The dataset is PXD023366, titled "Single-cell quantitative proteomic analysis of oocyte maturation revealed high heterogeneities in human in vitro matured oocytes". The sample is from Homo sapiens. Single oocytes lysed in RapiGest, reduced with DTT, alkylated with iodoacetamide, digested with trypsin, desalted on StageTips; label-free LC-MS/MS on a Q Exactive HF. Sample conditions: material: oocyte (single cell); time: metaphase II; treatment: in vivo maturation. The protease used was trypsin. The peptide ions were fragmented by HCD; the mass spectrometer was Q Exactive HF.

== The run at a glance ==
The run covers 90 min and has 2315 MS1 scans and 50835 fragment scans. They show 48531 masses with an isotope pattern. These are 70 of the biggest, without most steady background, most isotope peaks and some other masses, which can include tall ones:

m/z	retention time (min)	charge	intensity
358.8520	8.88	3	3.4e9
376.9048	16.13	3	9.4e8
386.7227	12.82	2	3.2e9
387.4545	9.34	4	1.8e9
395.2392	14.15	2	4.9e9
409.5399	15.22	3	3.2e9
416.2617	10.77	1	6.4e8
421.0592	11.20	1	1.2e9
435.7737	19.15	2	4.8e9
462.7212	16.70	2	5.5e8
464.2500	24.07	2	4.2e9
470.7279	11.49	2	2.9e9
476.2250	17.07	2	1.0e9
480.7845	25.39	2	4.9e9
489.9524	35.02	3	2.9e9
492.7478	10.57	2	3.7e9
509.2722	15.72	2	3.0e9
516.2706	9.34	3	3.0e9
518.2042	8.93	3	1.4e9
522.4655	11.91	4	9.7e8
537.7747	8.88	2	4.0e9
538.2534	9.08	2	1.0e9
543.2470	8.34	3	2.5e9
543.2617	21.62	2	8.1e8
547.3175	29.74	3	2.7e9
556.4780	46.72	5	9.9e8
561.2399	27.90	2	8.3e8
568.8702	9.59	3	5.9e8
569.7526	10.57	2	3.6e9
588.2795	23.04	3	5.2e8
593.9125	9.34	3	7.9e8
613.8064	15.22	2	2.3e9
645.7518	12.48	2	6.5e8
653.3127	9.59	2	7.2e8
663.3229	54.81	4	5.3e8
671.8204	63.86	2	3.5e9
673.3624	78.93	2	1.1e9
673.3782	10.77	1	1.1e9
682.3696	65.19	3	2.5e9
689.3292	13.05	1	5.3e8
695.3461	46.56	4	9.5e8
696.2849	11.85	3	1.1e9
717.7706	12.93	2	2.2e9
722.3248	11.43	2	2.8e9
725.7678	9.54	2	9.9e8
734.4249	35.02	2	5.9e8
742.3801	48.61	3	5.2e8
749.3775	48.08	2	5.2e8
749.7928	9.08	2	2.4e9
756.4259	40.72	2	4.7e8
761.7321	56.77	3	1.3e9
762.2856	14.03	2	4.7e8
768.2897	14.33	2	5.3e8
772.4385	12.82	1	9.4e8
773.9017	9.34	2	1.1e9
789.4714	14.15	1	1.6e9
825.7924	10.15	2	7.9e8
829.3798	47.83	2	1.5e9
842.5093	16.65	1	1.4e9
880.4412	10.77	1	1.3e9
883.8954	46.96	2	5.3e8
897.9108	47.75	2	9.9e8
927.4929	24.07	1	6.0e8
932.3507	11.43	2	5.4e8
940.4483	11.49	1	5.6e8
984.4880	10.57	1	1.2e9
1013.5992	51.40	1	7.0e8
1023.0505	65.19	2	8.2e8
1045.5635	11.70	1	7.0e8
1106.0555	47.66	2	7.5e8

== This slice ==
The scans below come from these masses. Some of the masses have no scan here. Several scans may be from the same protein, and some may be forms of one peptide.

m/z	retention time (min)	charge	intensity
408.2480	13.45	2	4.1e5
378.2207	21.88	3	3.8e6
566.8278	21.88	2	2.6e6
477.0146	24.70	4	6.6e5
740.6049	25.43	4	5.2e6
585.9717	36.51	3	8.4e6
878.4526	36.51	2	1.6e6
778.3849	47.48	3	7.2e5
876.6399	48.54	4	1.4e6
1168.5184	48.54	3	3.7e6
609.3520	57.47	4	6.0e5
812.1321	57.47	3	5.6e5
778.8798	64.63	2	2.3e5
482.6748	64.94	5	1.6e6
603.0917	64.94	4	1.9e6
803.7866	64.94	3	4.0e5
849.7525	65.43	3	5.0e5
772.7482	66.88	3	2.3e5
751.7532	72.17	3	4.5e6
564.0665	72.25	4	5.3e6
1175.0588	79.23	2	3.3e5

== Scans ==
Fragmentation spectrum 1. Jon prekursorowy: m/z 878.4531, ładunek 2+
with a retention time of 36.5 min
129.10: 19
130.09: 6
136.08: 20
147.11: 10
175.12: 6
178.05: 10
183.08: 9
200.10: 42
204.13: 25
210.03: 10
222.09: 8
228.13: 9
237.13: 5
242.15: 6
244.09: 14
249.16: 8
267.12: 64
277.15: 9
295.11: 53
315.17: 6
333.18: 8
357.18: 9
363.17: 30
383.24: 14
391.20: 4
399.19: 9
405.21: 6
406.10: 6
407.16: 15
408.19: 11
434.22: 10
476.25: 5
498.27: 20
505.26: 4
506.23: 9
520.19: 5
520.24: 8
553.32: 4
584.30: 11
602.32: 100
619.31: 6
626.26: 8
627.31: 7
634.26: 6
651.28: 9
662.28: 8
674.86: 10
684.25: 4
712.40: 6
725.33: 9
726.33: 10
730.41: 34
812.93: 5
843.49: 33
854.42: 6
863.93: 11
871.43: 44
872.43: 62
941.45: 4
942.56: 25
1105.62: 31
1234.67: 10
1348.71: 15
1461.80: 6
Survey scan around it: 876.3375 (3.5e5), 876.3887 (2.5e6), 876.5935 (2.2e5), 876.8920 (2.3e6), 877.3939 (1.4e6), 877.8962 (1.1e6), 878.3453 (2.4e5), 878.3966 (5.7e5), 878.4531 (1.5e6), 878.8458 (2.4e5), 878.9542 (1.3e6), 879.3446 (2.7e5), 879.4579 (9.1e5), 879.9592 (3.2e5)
Proposed peptides:
1) MYLNEYVLKPATEGK - 0.99
Protein: ATPase family AAA domain-containing protein 3C (ATAD3C, Q5T2N8)
Interpreted peaks: [(147.11, "y1"), (204.13, "y2"), (333.18, "y3"), (434.22, "y4"), (505.26, "y5"), (602.32, "y6"), (730.41, "y7"), (843.49, "y8"), (942.56, "y9"), (1105.62, "y10"), (553.32, "y10^2"), (1234.67, "y11"), (1348.71, "y12"), (674.86, "y12^2"), (1461.80, "y13"), (812.93, "y14^2"), (295.11, "b2"), (408.19, "b3"), (651.28, "b5"), (129.10, "y1-H2O"), (130.09, "y1-NH3"), (315.17, "y3-H2O"), (584.30, "y6-H2O"), (712.40, "y7-H2O"), (634.26, "b5-NH3"), (267.12, "a2"), (228.13, "internal-LN"), (244.09, "internal-NE"), (249.16, "internal-YL-CO"), (277.15, "internal-YL"), (357.18, "internal-LNE"), (391.20, "internal-YLN"), (399.19, "internal-PATE"), (407.16, "internal-NEY"), (506.23, "internal-NEYV"), (520.24, "internal-YLNE"), (136.08, "Y immonium")]

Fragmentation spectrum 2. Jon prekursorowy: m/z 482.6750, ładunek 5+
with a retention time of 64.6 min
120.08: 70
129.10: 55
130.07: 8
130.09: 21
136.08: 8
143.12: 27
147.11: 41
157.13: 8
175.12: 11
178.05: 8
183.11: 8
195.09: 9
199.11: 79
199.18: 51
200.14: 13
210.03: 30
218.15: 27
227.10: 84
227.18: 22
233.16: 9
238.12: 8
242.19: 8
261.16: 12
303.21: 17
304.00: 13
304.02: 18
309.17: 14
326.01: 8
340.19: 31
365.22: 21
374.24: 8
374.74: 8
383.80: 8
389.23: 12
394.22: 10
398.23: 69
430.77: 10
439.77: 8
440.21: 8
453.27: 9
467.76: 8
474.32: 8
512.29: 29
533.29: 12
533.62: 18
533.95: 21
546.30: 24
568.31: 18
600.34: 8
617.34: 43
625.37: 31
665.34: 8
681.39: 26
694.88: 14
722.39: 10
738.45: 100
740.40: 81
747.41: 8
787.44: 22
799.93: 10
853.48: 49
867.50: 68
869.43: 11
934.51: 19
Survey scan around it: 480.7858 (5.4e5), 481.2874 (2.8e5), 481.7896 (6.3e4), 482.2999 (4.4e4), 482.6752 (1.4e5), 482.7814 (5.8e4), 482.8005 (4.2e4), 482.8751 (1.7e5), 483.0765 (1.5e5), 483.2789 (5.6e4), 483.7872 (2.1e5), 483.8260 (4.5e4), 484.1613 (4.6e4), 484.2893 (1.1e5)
Proposed peptides:
1) LKNPDLIQVGHFLFGLANEKR - 0.99
Protein: NACHT, LRR and PYD domains-containing protein 7 (NLRP7, Q8WX94)
Interpreted peaks: [(175.12, "y1"), (303.21, "y2"), (546.30, "y4"), (617.34, "y5"), (309.17, "y5^2"), (787.44, "y7"), (394.22, "y7^2"), (934.51, "y8"), (467.76, "y8^2"), (694.88, "y12^2"), (242.19, "b2"), (568.31, "b5"), (681.39, "b6"), (799.93, "y14-NH3^2"), (389.23, "b7-NH3^2"), (440.21, "internal-NPDL"), (120.08, "F immonium")]

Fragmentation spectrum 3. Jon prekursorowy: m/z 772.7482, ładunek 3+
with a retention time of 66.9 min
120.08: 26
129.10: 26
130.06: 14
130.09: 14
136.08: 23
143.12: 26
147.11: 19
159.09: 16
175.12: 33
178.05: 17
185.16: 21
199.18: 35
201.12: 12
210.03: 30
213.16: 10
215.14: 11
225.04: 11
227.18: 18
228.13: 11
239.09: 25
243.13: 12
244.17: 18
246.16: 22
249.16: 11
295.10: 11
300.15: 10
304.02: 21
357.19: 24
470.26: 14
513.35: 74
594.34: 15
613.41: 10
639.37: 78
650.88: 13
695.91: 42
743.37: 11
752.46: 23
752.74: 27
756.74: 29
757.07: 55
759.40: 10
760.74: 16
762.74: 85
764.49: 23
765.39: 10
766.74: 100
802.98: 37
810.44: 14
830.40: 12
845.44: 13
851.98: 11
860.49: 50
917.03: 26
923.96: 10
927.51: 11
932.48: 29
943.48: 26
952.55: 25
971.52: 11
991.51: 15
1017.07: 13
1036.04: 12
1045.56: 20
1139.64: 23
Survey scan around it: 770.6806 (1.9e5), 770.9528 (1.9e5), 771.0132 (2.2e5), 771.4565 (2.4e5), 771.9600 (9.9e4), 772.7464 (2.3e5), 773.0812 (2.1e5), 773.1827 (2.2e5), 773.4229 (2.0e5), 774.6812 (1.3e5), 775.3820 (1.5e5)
Proposed peptides: unknown

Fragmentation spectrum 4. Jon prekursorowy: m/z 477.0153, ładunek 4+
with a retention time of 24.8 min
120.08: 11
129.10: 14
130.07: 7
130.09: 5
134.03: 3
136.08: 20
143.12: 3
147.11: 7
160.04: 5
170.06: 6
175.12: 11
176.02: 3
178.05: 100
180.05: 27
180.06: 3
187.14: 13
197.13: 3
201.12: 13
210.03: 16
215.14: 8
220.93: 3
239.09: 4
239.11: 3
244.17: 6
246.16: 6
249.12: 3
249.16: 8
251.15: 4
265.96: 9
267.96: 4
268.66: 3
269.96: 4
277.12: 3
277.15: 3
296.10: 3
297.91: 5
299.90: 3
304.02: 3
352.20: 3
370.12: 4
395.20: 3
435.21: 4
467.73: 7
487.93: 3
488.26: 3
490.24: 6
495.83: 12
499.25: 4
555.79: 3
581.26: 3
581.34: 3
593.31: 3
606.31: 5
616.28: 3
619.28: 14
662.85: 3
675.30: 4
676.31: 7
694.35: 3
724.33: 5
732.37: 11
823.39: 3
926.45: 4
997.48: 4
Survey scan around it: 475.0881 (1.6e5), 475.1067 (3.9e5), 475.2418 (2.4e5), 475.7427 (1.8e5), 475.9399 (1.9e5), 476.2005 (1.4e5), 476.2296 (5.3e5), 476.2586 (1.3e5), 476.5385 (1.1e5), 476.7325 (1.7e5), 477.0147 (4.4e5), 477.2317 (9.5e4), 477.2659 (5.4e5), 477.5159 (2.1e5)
Proposed peptides:
1) KTLTHLTLAGHIEWER - 0.99
Protein: NACHT, LRR and PYD domains-containing protein 7 (NLRP7, Q8WX94)
Interpreted peaks: [(175.12, "y1"), (490.24, "y3"), (619.28, "y4"), (732.37, "y5"), (435.21, "y6^2"), (926.45, "y7"), (997.48, "y8"), (499.25, "y8^2"), (555.79, "y9^2"), (606.31, "y10^2"), (662.85, "y11^2"), (487.93, "y12^3"), (581.34, "b5"), (488.26, "y12^3+i")]

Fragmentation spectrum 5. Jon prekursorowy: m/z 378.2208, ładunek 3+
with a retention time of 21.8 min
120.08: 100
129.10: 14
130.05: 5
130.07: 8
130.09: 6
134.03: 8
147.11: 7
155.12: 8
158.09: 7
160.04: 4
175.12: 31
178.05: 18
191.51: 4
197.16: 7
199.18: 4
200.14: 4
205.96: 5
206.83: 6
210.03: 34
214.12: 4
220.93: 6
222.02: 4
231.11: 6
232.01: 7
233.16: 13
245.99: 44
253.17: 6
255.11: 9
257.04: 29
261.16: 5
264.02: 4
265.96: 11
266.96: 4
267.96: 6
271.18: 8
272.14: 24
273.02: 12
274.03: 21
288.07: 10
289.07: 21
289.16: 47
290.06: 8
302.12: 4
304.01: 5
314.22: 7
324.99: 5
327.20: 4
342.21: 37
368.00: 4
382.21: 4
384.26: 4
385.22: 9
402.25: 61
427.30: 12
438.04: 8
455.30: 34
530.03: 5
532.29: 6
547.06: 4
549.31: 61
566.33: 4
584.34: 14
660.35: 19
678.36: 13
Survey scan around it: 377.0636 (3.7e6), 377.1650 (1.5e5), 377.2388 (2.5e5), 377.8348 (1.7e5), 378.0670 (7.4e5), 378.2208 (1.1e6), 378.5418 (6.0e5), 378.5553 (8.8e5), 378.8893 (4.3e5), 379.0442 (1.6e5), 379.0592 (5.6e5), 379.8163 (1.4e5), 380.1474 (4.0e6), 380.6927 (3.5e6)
Proposed peptides:
1) KAAALEFLNR - 0.99
Protein: Stress-induced-phosphoprotein 1 (STIP1, P31948)
Interpreted peaks: [(175.12, "y1"), (289.16, "y2"), (402.25, "y3"), (549.31, "y4"), (678.36, "y5"), (200.14, "b2"), (271.18, "b3"), (342.21, "b4"), (455.30, "b5"), (584.34, "b6"), (158.09, "y1-NH3"), (272.14, "y2-NH3"), (385.22, "y3-NH3"), (532.29, "y4-NH3"), (660.35, "y5-H2O"), (253.17, "b3-H2O"), (566.33, "b6-H2O"), (314.22, "a4"), (427.30, "a5"), (214.12, "internal-AAA"), (233.16, "internal-FL-CO"), (261.16, "internal-FL"), (327.20, "internal-AAAL"), (120.08, "F immonium")]

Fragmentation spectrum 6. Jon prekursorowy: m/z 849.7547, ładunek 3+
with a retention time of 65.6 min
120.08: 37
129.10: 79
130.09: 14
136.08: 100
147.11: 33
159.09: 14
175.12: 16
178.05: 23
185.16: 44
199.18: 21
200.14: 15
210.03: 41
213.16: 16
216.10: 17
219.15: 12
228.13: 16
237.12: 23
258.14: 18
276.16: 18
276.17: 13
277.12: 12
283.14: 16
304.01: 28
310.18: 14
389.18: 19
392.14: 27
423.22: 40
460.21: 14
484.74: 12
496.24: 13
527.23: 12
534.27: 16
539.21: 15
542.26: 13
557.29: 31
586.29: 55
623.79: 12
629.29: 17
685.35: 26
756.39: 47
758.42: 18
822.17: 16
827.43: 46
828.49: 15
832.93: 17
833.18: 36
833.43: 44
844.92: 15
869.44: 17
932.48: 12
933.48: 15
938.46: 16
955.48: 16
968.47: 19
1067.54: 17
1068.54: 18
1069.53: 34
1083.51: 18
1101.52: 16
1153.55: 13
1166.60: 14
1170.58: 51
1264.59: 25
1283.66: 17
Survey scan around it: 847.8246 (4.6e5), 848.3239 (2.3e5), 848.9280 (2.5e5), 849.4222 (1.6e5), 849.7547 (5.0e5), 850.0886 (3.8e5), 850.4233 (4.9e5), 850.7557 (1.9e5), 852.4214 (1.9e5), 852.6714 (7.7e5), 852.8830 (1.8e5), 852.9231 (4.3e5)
Proposed peptides:
1) AKELDPTNMTYITNQAAVYFEK - 0.99
Protein: Stress-induced-phosphoprotein 1 (STIP1, P31948)
Interpreted peaks: [(147.11, "y1"), (276.16, "y2"), (423.22, "y3"), (586.29, "y4"), (685.35, "y5"), (756.39, "y6"), (827.43, "y7"), (955.48, "y8"), (1069.53, "y9"), (1170.58, "y10"), (1283.66, "y11"), (200.14, "b2"), (557.29, "b5"), (869.44, "b8"), (1101.52, "b10"), (1264.59, "b11"), (129.10, "y1-H2O"), (130.09, "y1-NH3"), (258.14, "y2-H2O"), (938.46, "y8-NH3"), (1153.55, "y10-NH3"), (1083.51, "b10-H2O"), (542.26, "b10-H2O^2"), (623.79, "b11-H2O^2"), (216.10, "internal-TN"), (277.12, "internal-FE"), (120.08, "F immonium"), (136.08, "Y immonium")]

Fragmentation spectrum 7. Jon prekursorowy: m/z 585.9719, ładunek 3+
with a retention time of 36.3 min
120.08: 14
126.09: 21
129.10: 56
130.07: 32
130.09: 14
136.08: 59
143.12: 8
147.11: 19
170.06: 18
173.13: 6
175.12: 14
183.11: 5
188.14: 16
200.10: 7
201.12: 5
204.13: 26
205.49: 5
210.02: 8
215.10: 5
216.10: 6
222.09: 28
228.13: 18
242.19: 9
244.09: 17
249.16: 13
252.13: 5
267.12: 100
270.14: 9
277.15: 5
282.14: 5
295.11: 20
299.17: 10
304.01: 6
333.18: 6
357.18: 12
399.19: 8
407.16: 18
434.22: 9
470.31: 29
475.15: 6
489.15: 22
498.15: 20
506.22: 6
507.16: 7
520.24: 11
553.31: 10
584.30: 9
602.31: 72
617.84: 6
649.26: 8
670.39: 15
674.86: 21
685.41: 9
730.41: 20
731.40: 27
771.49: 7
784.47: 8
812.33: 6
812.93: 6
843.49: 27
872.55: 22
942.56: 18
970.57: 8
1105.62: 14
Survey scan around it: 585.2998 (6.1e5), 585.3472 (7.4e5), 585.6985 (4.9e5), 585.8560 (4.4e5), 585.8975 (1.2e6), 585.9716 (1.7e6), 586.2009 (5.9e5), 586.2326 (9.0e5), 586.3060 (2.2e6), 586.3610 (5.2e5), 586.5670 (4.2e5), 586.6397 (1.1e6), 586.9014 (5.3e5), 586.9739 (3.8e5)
Same neutral mass as scan 1, at another charge and at about the same time. Recurring here: scan 1's y6, y7, y8, y9, y10, y10^2, y12^2 and y14^2.
Proposed peptides:
1) MYLNEYVLKPATEGK - 0.99
Protein: ATPase family AAA domain-containing protein 3C (ATAD3C, Q5T2N8)
Interpreted peaks: [(147.11, "y1"), (204.13, "y2"), (333.18, "y3"), (434.22, "y4"), (602.31, "y6"), (730.41, "y7"), (843.49, "y8"), (942.56, "y9"), (1105.62, "y10"), (553.31, "y10^2"), (617.84, "y11^2"), (674.86, "y12^2"), (731.40, "y13^2"), (812.93, "y14^2"), (295.11, "b2"), (129.10, "y1-H2O"), (130.09, "y1-NH3"), (584.30, "y6-H2O"), (267.12, "a2"), (216.10, "internal-NE-CO"), (228.13, "internal-LN"), (242.19, "internal-LK"), (244.09, "internal-NE"), (249.16, "internal-YL-CO"), (252.13, "internal-PAT-H2O"), (270.14, "internal-PAT"), (277.15, "internal-YL"), (357.18, "internal-LNE"), (399.19, "internal-PATE"), (407.16, "internal-NEY"), (506.22, "internal-NEYV"), (520.24, "internal-YLNE"), (136.08, "Y immonium")]

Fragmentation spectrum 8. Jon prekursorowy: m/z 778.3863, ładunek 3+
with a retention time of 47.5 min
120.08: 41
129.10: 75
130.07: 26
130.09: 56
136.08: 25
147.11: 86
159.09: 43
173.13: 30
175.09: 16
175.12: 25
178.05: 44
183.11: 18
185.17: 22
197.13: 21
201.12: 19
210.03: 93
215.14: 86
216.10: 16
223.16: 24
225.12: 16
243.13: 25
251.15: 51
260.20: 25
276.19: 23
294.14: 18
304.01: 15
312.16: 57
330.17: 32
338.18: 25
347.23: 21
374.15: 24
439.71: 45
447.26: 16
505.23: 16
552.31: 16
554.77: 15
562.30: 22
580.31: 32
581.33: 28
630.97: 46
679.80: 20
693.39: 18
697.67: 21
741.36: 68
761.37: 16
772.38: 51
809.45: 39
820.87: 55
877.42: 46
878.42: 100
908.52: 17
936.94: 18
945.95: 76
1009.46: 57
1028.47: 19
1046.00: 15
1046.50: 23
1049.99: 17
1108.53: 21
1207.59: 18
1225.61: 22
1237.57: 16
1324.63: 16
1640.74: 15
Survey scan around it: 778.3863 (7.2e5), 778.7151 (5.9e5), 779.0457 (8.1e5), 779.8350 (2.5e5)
Proposed peptides:
1) EISIHLTNTSEVMHC[+57.0215]SFSLK - 0.90
Protein: NACHT, LRR and PYD domains-containing protein 7 (NLRP7, Q8WX94)
Interpreted peaks: [(147.11, "y1"), (260.20, "y2"), (347.23, "y3"), (581.33, "y5"), (741.36, "y6"), (878.42, "y7"), (439.71, "y7^2"), (1009.46, "y8"), (505.23, "y8^2"), (1108.53, "y9"), (554.77, "y9^2"), (1237.57, "y10"), (1640.74, "y14"), (820.87, "y14^2"), (877.42, "y15^2"), (945.95, "y16^2"), (1046.00, "y18^2"), (697.67, "y18^3"), (243.13, "b2"), (330.17, "b3"), (580.31, "b5"), (693.39, "b6"), (1225.61, "b11"), (129.10, "y1-H2O"), (130.09, "y1-NH3"), (936.94, "y16-H2O^2"), (225.12, "b2-H2O"), (312.16, "b3-H2O"), (562.30, "b5-H2O"), (1207.59, "b11-H2O"), (1028.47, "b18-H2O^2"), (215.14, "a2"), (552.31, "a5"), (772.38, "parent-H2O^3"), (173.13, "internal-IS-CO"), (183.11, "internal-IS-H2O"), (201.12, "internal-IS"), (216.10, "internal-TN"), (223.16, "internal-IH-CO"), (251.15, "internal-IH"), (338.18, "internal-SIH"), (120.08, "F immonium"), (1046.50, "y18^2+i")]

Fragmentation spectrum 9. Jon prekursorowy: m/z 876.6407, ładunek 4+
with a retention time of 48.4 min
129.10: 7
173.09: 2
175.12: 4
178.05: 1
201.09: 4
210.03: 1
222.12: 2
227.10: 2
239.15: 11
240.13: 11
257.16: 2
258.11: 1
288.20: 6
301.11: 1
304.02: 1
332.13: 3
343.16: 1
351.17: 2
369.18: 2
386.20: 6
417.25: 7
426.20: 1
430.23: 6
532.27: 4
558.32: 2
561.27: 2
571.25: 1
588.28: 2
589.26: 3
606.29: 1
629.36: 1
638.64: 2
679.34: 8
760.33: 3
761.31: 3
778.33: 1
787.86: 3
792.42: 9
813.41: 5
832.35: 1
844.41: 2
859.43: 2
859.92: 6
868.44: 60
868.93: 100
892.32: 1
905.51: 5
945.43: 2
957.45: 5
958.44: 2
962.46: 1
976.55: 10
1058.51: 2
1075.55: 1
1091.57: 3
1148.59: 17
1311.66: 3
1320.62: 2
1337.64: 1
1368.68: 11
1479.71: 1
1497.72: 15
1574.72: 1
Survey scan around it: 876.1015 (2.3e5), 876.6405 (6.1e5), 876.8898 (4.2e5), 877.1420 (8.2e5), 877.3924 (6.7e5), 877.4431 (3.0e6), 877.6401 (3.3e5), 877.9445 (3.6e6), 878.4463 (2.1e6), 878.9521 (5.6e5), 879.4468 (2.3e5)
Proposed peptides:
1) AEMMEDGQVQEIDNPELGDAEEDSELAKPGEK - 0.90
Protein: NACHT, LRR and PYD domains-containing protein 7 (NLRP7, Q8WX94)
Interpreted peaks: [(430.23, "y4"), (558.32, "y5"), (629.36, "y6"), (1574.72, "y15"), (787.86, "y15^2"), (844.41, "y16^2"), (606.29, "y17^3"), (957.45, "y18^2"), (638.64, "y18^3"), (201.09, "b2"), (332.13, "b3"), (892.32, "b8"), (129.10, "y1-H2O"), (173.09, "a2")]
Likely co-fragmented peptide: QKEGYGDALLFDELR [z=2] - y1 175.12, b2 257.16, y2 288.20, b3 386.20, y3 417.25, y4 532.27, y5 679.34, b7 778.33, y6 792.42, y7 905.51, b9 962.46, y8 976.55, b10 1075.55, y9 1091.57, y10 1148.59, y11 1311.66, b12 1337.64, y12 1368.68, y13 1497.72

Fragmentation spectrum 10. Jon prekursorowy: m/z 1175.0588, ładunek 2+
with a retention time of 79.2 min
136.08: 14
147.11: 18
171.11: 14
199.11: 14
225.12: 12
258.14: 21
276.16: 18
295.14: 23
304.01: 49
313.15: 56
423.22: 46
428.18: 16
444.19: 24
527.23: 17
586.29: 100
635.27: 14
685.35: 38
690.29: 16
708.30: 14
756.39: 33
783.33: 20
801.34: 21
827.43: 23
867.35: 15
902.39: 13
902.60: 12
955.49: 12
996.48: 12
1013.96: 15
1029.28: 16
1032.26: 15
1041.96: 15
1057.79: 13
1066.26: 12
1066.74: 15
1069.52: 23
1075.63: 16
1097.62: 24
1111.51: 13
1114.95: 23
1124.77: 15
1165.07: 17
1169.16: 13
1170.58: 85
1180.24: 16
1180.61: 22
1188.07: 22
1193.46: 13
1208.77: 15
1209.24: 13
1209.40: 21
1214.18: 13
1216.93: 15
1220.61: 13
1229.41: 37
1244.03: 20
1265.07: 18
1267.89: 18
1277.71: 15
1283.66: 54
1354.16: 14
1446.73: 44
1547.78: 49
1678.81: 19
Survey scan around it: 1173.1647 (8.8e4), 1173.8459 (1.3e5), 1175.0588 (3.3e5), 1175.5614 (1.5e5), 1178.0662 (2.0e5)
Proposed peptides:
1) ELDPTNMTYITNQAAVYFEK at M+1 - 0.90
Protein: Stress-induced-phosphoprotein 1 (STIP1, P31948)
Interpreted peaks: [(147.11, "y1"), (276.16, "y2"), (423.22, "y3"), (586.29, "y4"), (685.35, "y5"), (756.39, "y6"), (827.43, "y7"), (955.49, "y8"), (1069.52, "y9"), (1170.58, "y10"), (1283.66, "y11"), (1446.73, "y12"), (1547.78, "y13"), (1678.81, "y14"), (801.34, "b7"), (902.39, "b8"), (258.14, "y2-H2O"), (225.12, "b2-H2O"), (783.33, "b7-H2O"), (171.11, "internal-AV"), (199.11, "internal-PT"), (295.14, "internal-PTN-H2O"), (313.15, "internal-PTN"), (428.18, "internal-DPTN"), (444.19, "internal-PTNM"), (708.30, "internal-PTNMTY"), (136.08, "Y immonium")]

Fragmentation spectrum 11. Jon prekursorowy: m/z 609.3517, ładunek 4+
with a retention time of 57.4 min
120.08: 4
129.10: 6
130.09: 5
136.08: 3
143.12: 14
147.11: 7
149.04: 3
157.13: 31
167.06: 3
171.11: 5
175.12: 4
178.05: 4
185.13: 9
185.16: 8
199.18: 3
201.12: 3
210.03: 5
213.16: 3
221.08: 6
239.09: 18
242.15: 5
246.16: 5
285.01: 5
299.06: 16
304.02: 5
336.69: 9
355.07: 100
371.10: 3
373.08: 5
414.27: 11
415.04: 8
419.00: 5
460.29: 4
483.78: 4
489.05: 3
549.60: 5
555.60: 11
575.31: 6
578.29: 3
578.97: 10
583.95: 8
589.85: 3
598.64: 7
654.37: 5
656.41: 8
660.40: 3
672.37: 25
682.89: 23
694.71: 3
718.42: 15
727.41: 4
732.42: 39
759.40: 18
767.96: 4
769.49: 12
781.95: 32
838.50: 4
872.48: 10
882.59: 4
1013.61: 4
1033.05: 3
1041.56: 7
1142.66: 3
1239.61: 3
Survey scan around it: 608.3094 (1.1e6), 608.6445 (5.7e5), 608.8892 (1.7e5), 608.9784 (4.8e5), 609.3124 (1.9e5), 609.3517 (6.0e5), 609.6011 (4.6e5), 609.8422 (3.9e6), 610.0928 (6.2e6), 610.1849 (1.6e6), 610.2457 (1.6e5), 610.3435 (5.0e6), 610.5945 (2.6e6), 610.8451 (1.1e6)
Proposed peptides:
1) RLLSRPQDVLEGVVLSPSLEAR - 0.99
Protein: ATPase family AAA domain-containing protein 3C (ATAD3C, Q5T2N8) (or a close relative)
Interpreted peaks: [(175.12, "y1"), (246.16, "y2"), (575.31, "y5"), (672.37, "y6"), (336.69, "y6^2"), (759.40, "y7"), (872.48, "y8"), (483.78, "b8^2"), (589.85, "b10^2"), (654.37, "b11^2"), (682.89, "b12^2"), (732.42, "b13^2"), (781.95, "b14^2"), (838.50, "b15^2")]

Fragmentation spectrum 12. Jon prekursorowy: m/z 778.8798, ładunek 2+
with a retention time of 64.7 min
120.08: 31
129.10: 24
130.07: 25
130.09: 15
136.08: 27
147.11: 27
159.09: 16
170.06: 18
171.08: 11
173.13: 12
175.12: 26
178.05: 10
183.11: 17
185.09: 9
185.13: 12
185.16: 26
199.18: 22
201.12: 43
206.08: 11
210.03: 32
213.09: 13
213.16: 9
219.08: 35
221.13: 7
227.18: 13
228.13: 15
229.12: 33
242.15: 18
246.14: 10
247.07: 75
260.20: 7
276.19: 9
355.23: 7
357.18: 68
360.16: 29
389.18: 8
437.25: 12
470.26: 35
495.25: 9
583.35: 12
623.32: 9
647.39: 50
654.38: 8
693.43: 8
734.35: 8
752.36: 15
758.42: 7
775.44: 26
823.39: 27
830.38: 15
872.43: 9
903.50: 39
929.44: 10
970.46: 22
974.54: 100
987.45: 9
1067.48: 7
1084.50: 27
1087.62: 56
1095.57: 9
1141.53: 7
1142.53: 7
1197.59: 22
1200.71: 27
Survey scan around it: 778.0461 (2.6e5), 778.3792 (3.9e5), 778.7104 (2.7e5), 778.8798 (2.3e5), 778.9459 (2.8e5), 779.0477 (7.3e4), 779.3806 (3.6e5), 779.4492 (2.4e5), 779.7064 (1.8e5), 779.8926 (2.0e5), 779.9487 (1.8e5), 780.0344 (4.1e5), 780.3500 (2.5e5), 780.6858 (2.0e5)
Proposed peptides:
1) DMILNFAEQNSFK - 0.90
Protein: 6-phosphofructo-2-kinase/fructose-2,6-bisphosphatase 2 (PFKFB2, O60825)
Interpreted peaks: [(147.11, "y1"), (495.25, "y4"), (623.32, "y5"), (752.36, "y6"), (823.39, "y7"), (970.46, "y8"), (1084.50, "y9"), (1197.59, "y10"), (247.07, "b2"), (360.16, "b3"), (734.35, "b6"), (129.10, "y1-H2O"), (130.09, "y1-NH3"), (1067.48, "y9-NH3"), (219.08, "a2"), (120.08, "F immonium")]
Likely co-fragmented peptide: DLQLLAQQPIYVR [z=2] - y1 175.12, b2 229.12, b3 357.18, y3 437.25, b4 470.26, b5 583.35, y5 647.39, b6 654.38, y6 775.44, y7 903.50, y8 974.54, y9 1087.62, y10 1200.71

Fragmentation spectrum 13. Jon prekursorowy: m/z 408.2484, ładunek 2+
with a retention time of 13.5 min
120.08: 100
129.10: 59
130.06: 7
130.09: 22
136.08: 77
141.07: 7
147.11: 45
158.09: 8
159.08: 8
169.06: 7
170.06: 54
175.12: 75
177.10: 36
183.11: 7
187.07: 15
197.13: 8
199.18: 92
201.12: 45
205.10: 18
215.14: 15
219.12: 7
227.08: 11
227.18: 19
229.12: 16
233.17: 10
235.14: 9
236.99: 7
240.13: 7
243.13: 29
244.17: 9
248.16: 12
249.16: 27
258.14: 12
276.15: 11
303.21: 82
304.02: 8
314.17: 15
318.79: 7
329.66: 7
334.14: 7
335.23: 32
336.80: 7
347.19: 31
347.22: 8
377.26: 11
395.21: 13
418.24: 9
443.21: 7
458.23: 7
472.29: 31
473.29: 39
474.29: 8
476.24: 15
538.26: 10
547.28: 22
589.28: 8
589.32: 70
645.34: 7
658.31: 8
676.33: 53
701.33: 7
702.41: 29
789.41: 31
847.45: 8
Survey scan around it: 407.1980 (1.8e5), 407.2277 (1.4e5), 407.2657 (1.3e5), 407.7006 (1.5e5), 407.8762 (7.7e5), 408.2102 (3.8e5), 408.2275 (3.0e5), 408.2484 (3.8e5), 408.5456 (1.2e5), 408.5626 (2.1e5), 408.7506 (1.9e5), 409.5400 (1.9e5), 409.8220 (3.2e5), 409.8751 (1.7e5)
Proposed peptides:
1) IILEAEK - 0.50
2) LLLEAEK - 0.50
Protein: Rho-associated protein kinase 2 (ROCK2, O75116) (or a close relative)
Interpreted peaks, taking the likeliest candidate: [(147.11, "y1"), (276.15, "y2"), (347.19, "y3"), (476.24, "y4"), (589.32, "y5"), (702.41, "y6"), (227.18, "b2"), (129.10, "y1-H2O"), (130.09, "y1-NH3"), (258.14, "y2-H2O"), (458.23, "y4-H2O"), (199.18, "a2"), (314.17, "internal-LEA"), (443.21, "internal-LEAE")]

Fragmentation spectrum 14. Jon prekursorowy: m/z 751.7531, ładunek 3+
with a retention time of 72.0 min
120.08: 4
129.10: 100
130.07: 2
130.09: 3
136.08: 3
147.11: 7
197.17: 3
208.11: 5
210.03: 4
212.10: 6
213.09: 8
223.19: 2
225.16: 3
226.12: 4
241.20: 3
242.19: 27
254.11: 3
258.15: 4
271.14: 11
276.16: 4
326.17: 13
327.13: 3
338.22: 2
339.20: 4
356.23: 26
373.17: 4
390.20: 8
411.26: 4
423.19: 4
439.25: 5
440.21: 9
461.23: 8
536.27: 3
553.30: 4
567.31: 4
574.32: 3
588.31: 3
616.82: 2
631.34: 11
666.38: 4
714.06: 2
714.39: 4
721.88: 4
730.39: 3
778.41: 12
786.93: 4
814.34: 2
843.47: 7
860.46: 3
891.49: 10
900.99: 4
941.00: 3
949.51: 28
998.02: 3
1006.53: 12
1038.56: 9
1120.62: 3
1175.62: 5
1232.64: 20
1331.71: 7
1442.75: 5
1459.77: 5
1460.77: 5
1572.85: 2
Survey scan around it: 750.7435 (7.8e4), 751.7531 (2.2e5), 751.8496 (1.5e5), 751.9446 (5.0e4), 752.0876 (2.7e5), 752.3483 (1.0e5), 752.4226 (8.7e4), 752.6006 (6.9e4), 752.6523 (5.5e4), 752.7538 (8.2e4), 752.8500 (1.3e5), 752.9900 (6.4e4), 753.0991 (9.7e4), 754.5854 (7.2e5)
Relative to scan 2, the neutral mass is about 156.10 Da lighter. The peaks in common include that scan's b2. Moved by the same mass: scan 2's y2 to 147.11 (y1 here), y4 to 390.20 (y3 here), y5 to 461.23 (y4 here), y7 to 631.34 (y6 here), y8 to 778.41 (y7 here).
Proposed peptides:
1) LKNPDLIQVGHFLFGLANEK - 0.99
Protein: NACHT, LRR and PYD domains-containing protein 7 (NLRP7, Q8WX94)
Interpreted peaks: [(147.11, "y1"), (276.16, "y2"), (390.20, "y3"), (461.23, "y4"), (574.32, "y5"), (631.34, "y6"), (778.41, "y7"), (891.49, "y8"), (1038.56, "y9"), (1175.62, "y10"), (588.31, "y10^2"), (1232.64, "y11"), (616.82, "y11^2"), (1331.71, "y12"), (1459.77, "y13"), (730.39, "y13^2"), (1572.85, "y14"), (786.93, "y14^2"), (843.47, "y15^2"), (900.99, "y16^2"), (949.51, "y17^2"), (1006.53, "y18^2"), (714.06, "y19^3"), (242.19, "b2"), (356.23, "b3"), (129.10, "y1-H2O"), (130.09, "y1-NH3"), (258.15, "y2-H2O"), (373.17, "y3-NH3"), (1442.75, "y13-NH3"), (721.88, "y13-NH3^2"), (941.00, "y17-NH3^2"), (998.02, "y18-NH3^2"), (225.16, "b2-NH3"), (338.22, "b3-H2O"), (339.20, "b3-NH3"), (212.10, "internal-NP"), (213.09, "internal-PD"), (326.17, "internal-PDL"), (327.13, "internal-NPD"), (439.25, "internal-PDLI"), (440.21, "internal-NPDL"), (567.31, "internal-PDLIQ"), (666.38, "internal-PDLIQV"), (120.08, "F immonium"), (714.39, "y19^3+i"), (1460.77, "y13+i")]

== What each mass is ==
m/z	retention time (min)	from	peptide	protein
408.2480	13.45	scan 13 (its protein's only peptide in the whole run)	IILEAEK (I or L uncertain)	ROCK2 (or a close relative) (rests on one peptide)
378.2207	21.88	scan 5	KAAALEFLNR	STIP1
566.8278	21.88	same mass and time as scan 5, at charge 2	KAAALEFLNR	STIP1
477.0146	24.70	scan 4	KTLTHLTLAGHIEWER	NLRP7
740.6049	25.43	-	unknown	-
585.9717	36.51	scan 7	MYLNEYVLKPATEGK	ATAD3C
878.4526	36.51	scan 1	MYLNEYVLKPATEGK	ATAD3C
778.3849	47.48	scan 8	EISIHLTNTSEVMHC[+57.0215]SFSLK	NLRP7
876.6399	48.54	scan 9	AEMMEDGQVQEIDNPELGDAEEDSELAKPGEK	NLRP7
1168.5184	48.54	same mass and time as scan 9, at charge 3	AEMMEDGQVQEIDNPELGDAEEDSELAKPGEK	NLRP7
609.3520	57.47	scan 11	RLLSRPQDVLEGVVLSPSLEAR	ATAD3C (or a close relative)
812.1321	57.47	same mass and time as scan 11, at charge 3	RLLSRPQDVLEGVVLSPSLEAR	ATAD3C (or a close relative)
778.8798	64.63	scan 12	DMILNFAEQNSFK	PFKFB2
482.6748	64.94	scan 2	LKNPDLIQVGHFLFGLANEKR	NLRP7
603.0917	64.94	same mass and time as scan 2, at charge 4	LKNPDLIQVGHFLFGLANEKR	NLRP7
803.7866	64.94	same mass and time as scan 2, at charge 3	LKNPDLIQVGHFLFGLANEKR	NLRP7
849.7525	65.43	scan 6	AKELDPTNMTYITNQAAVYFEK	STIP1
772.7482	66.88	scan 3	unknown	-
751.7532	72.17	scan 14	LKNPDLIQVGHFLFGLANEK	NLRP7
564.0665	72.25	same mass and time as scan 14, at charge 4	LKNPDLIQVGHFLFGLANEK	NLRP7
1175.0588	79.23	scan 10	ELDPTNMTYITNQAAVYFEK at M+1	STIP1

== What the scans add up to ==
- Scans 1, 7 and 11: 2 peptides of ATPase family AAA domain-containing protein 3C (ATAD3C, Q5T2N8). These scans cover residues 131-152 and 312-326 of its 411 residues. 1 of the peptides could also come from a close relative.
- Scans 2, 4, 8, 9 and 14: 5 peptides of NACHT, LRR and PYD domains-containing protein 7 (NLRP7, Q8WX94). These scans cover residues 89-120, 510-530, 593-612 and 731-746 of its 980 residues.
- Scans 5, 6 and 10: 3 peptides of Stress-induced-phosphoprotein 1 (STIP1, P31948). These scans cover residues 78-87 and 251-272 of its 543 residues.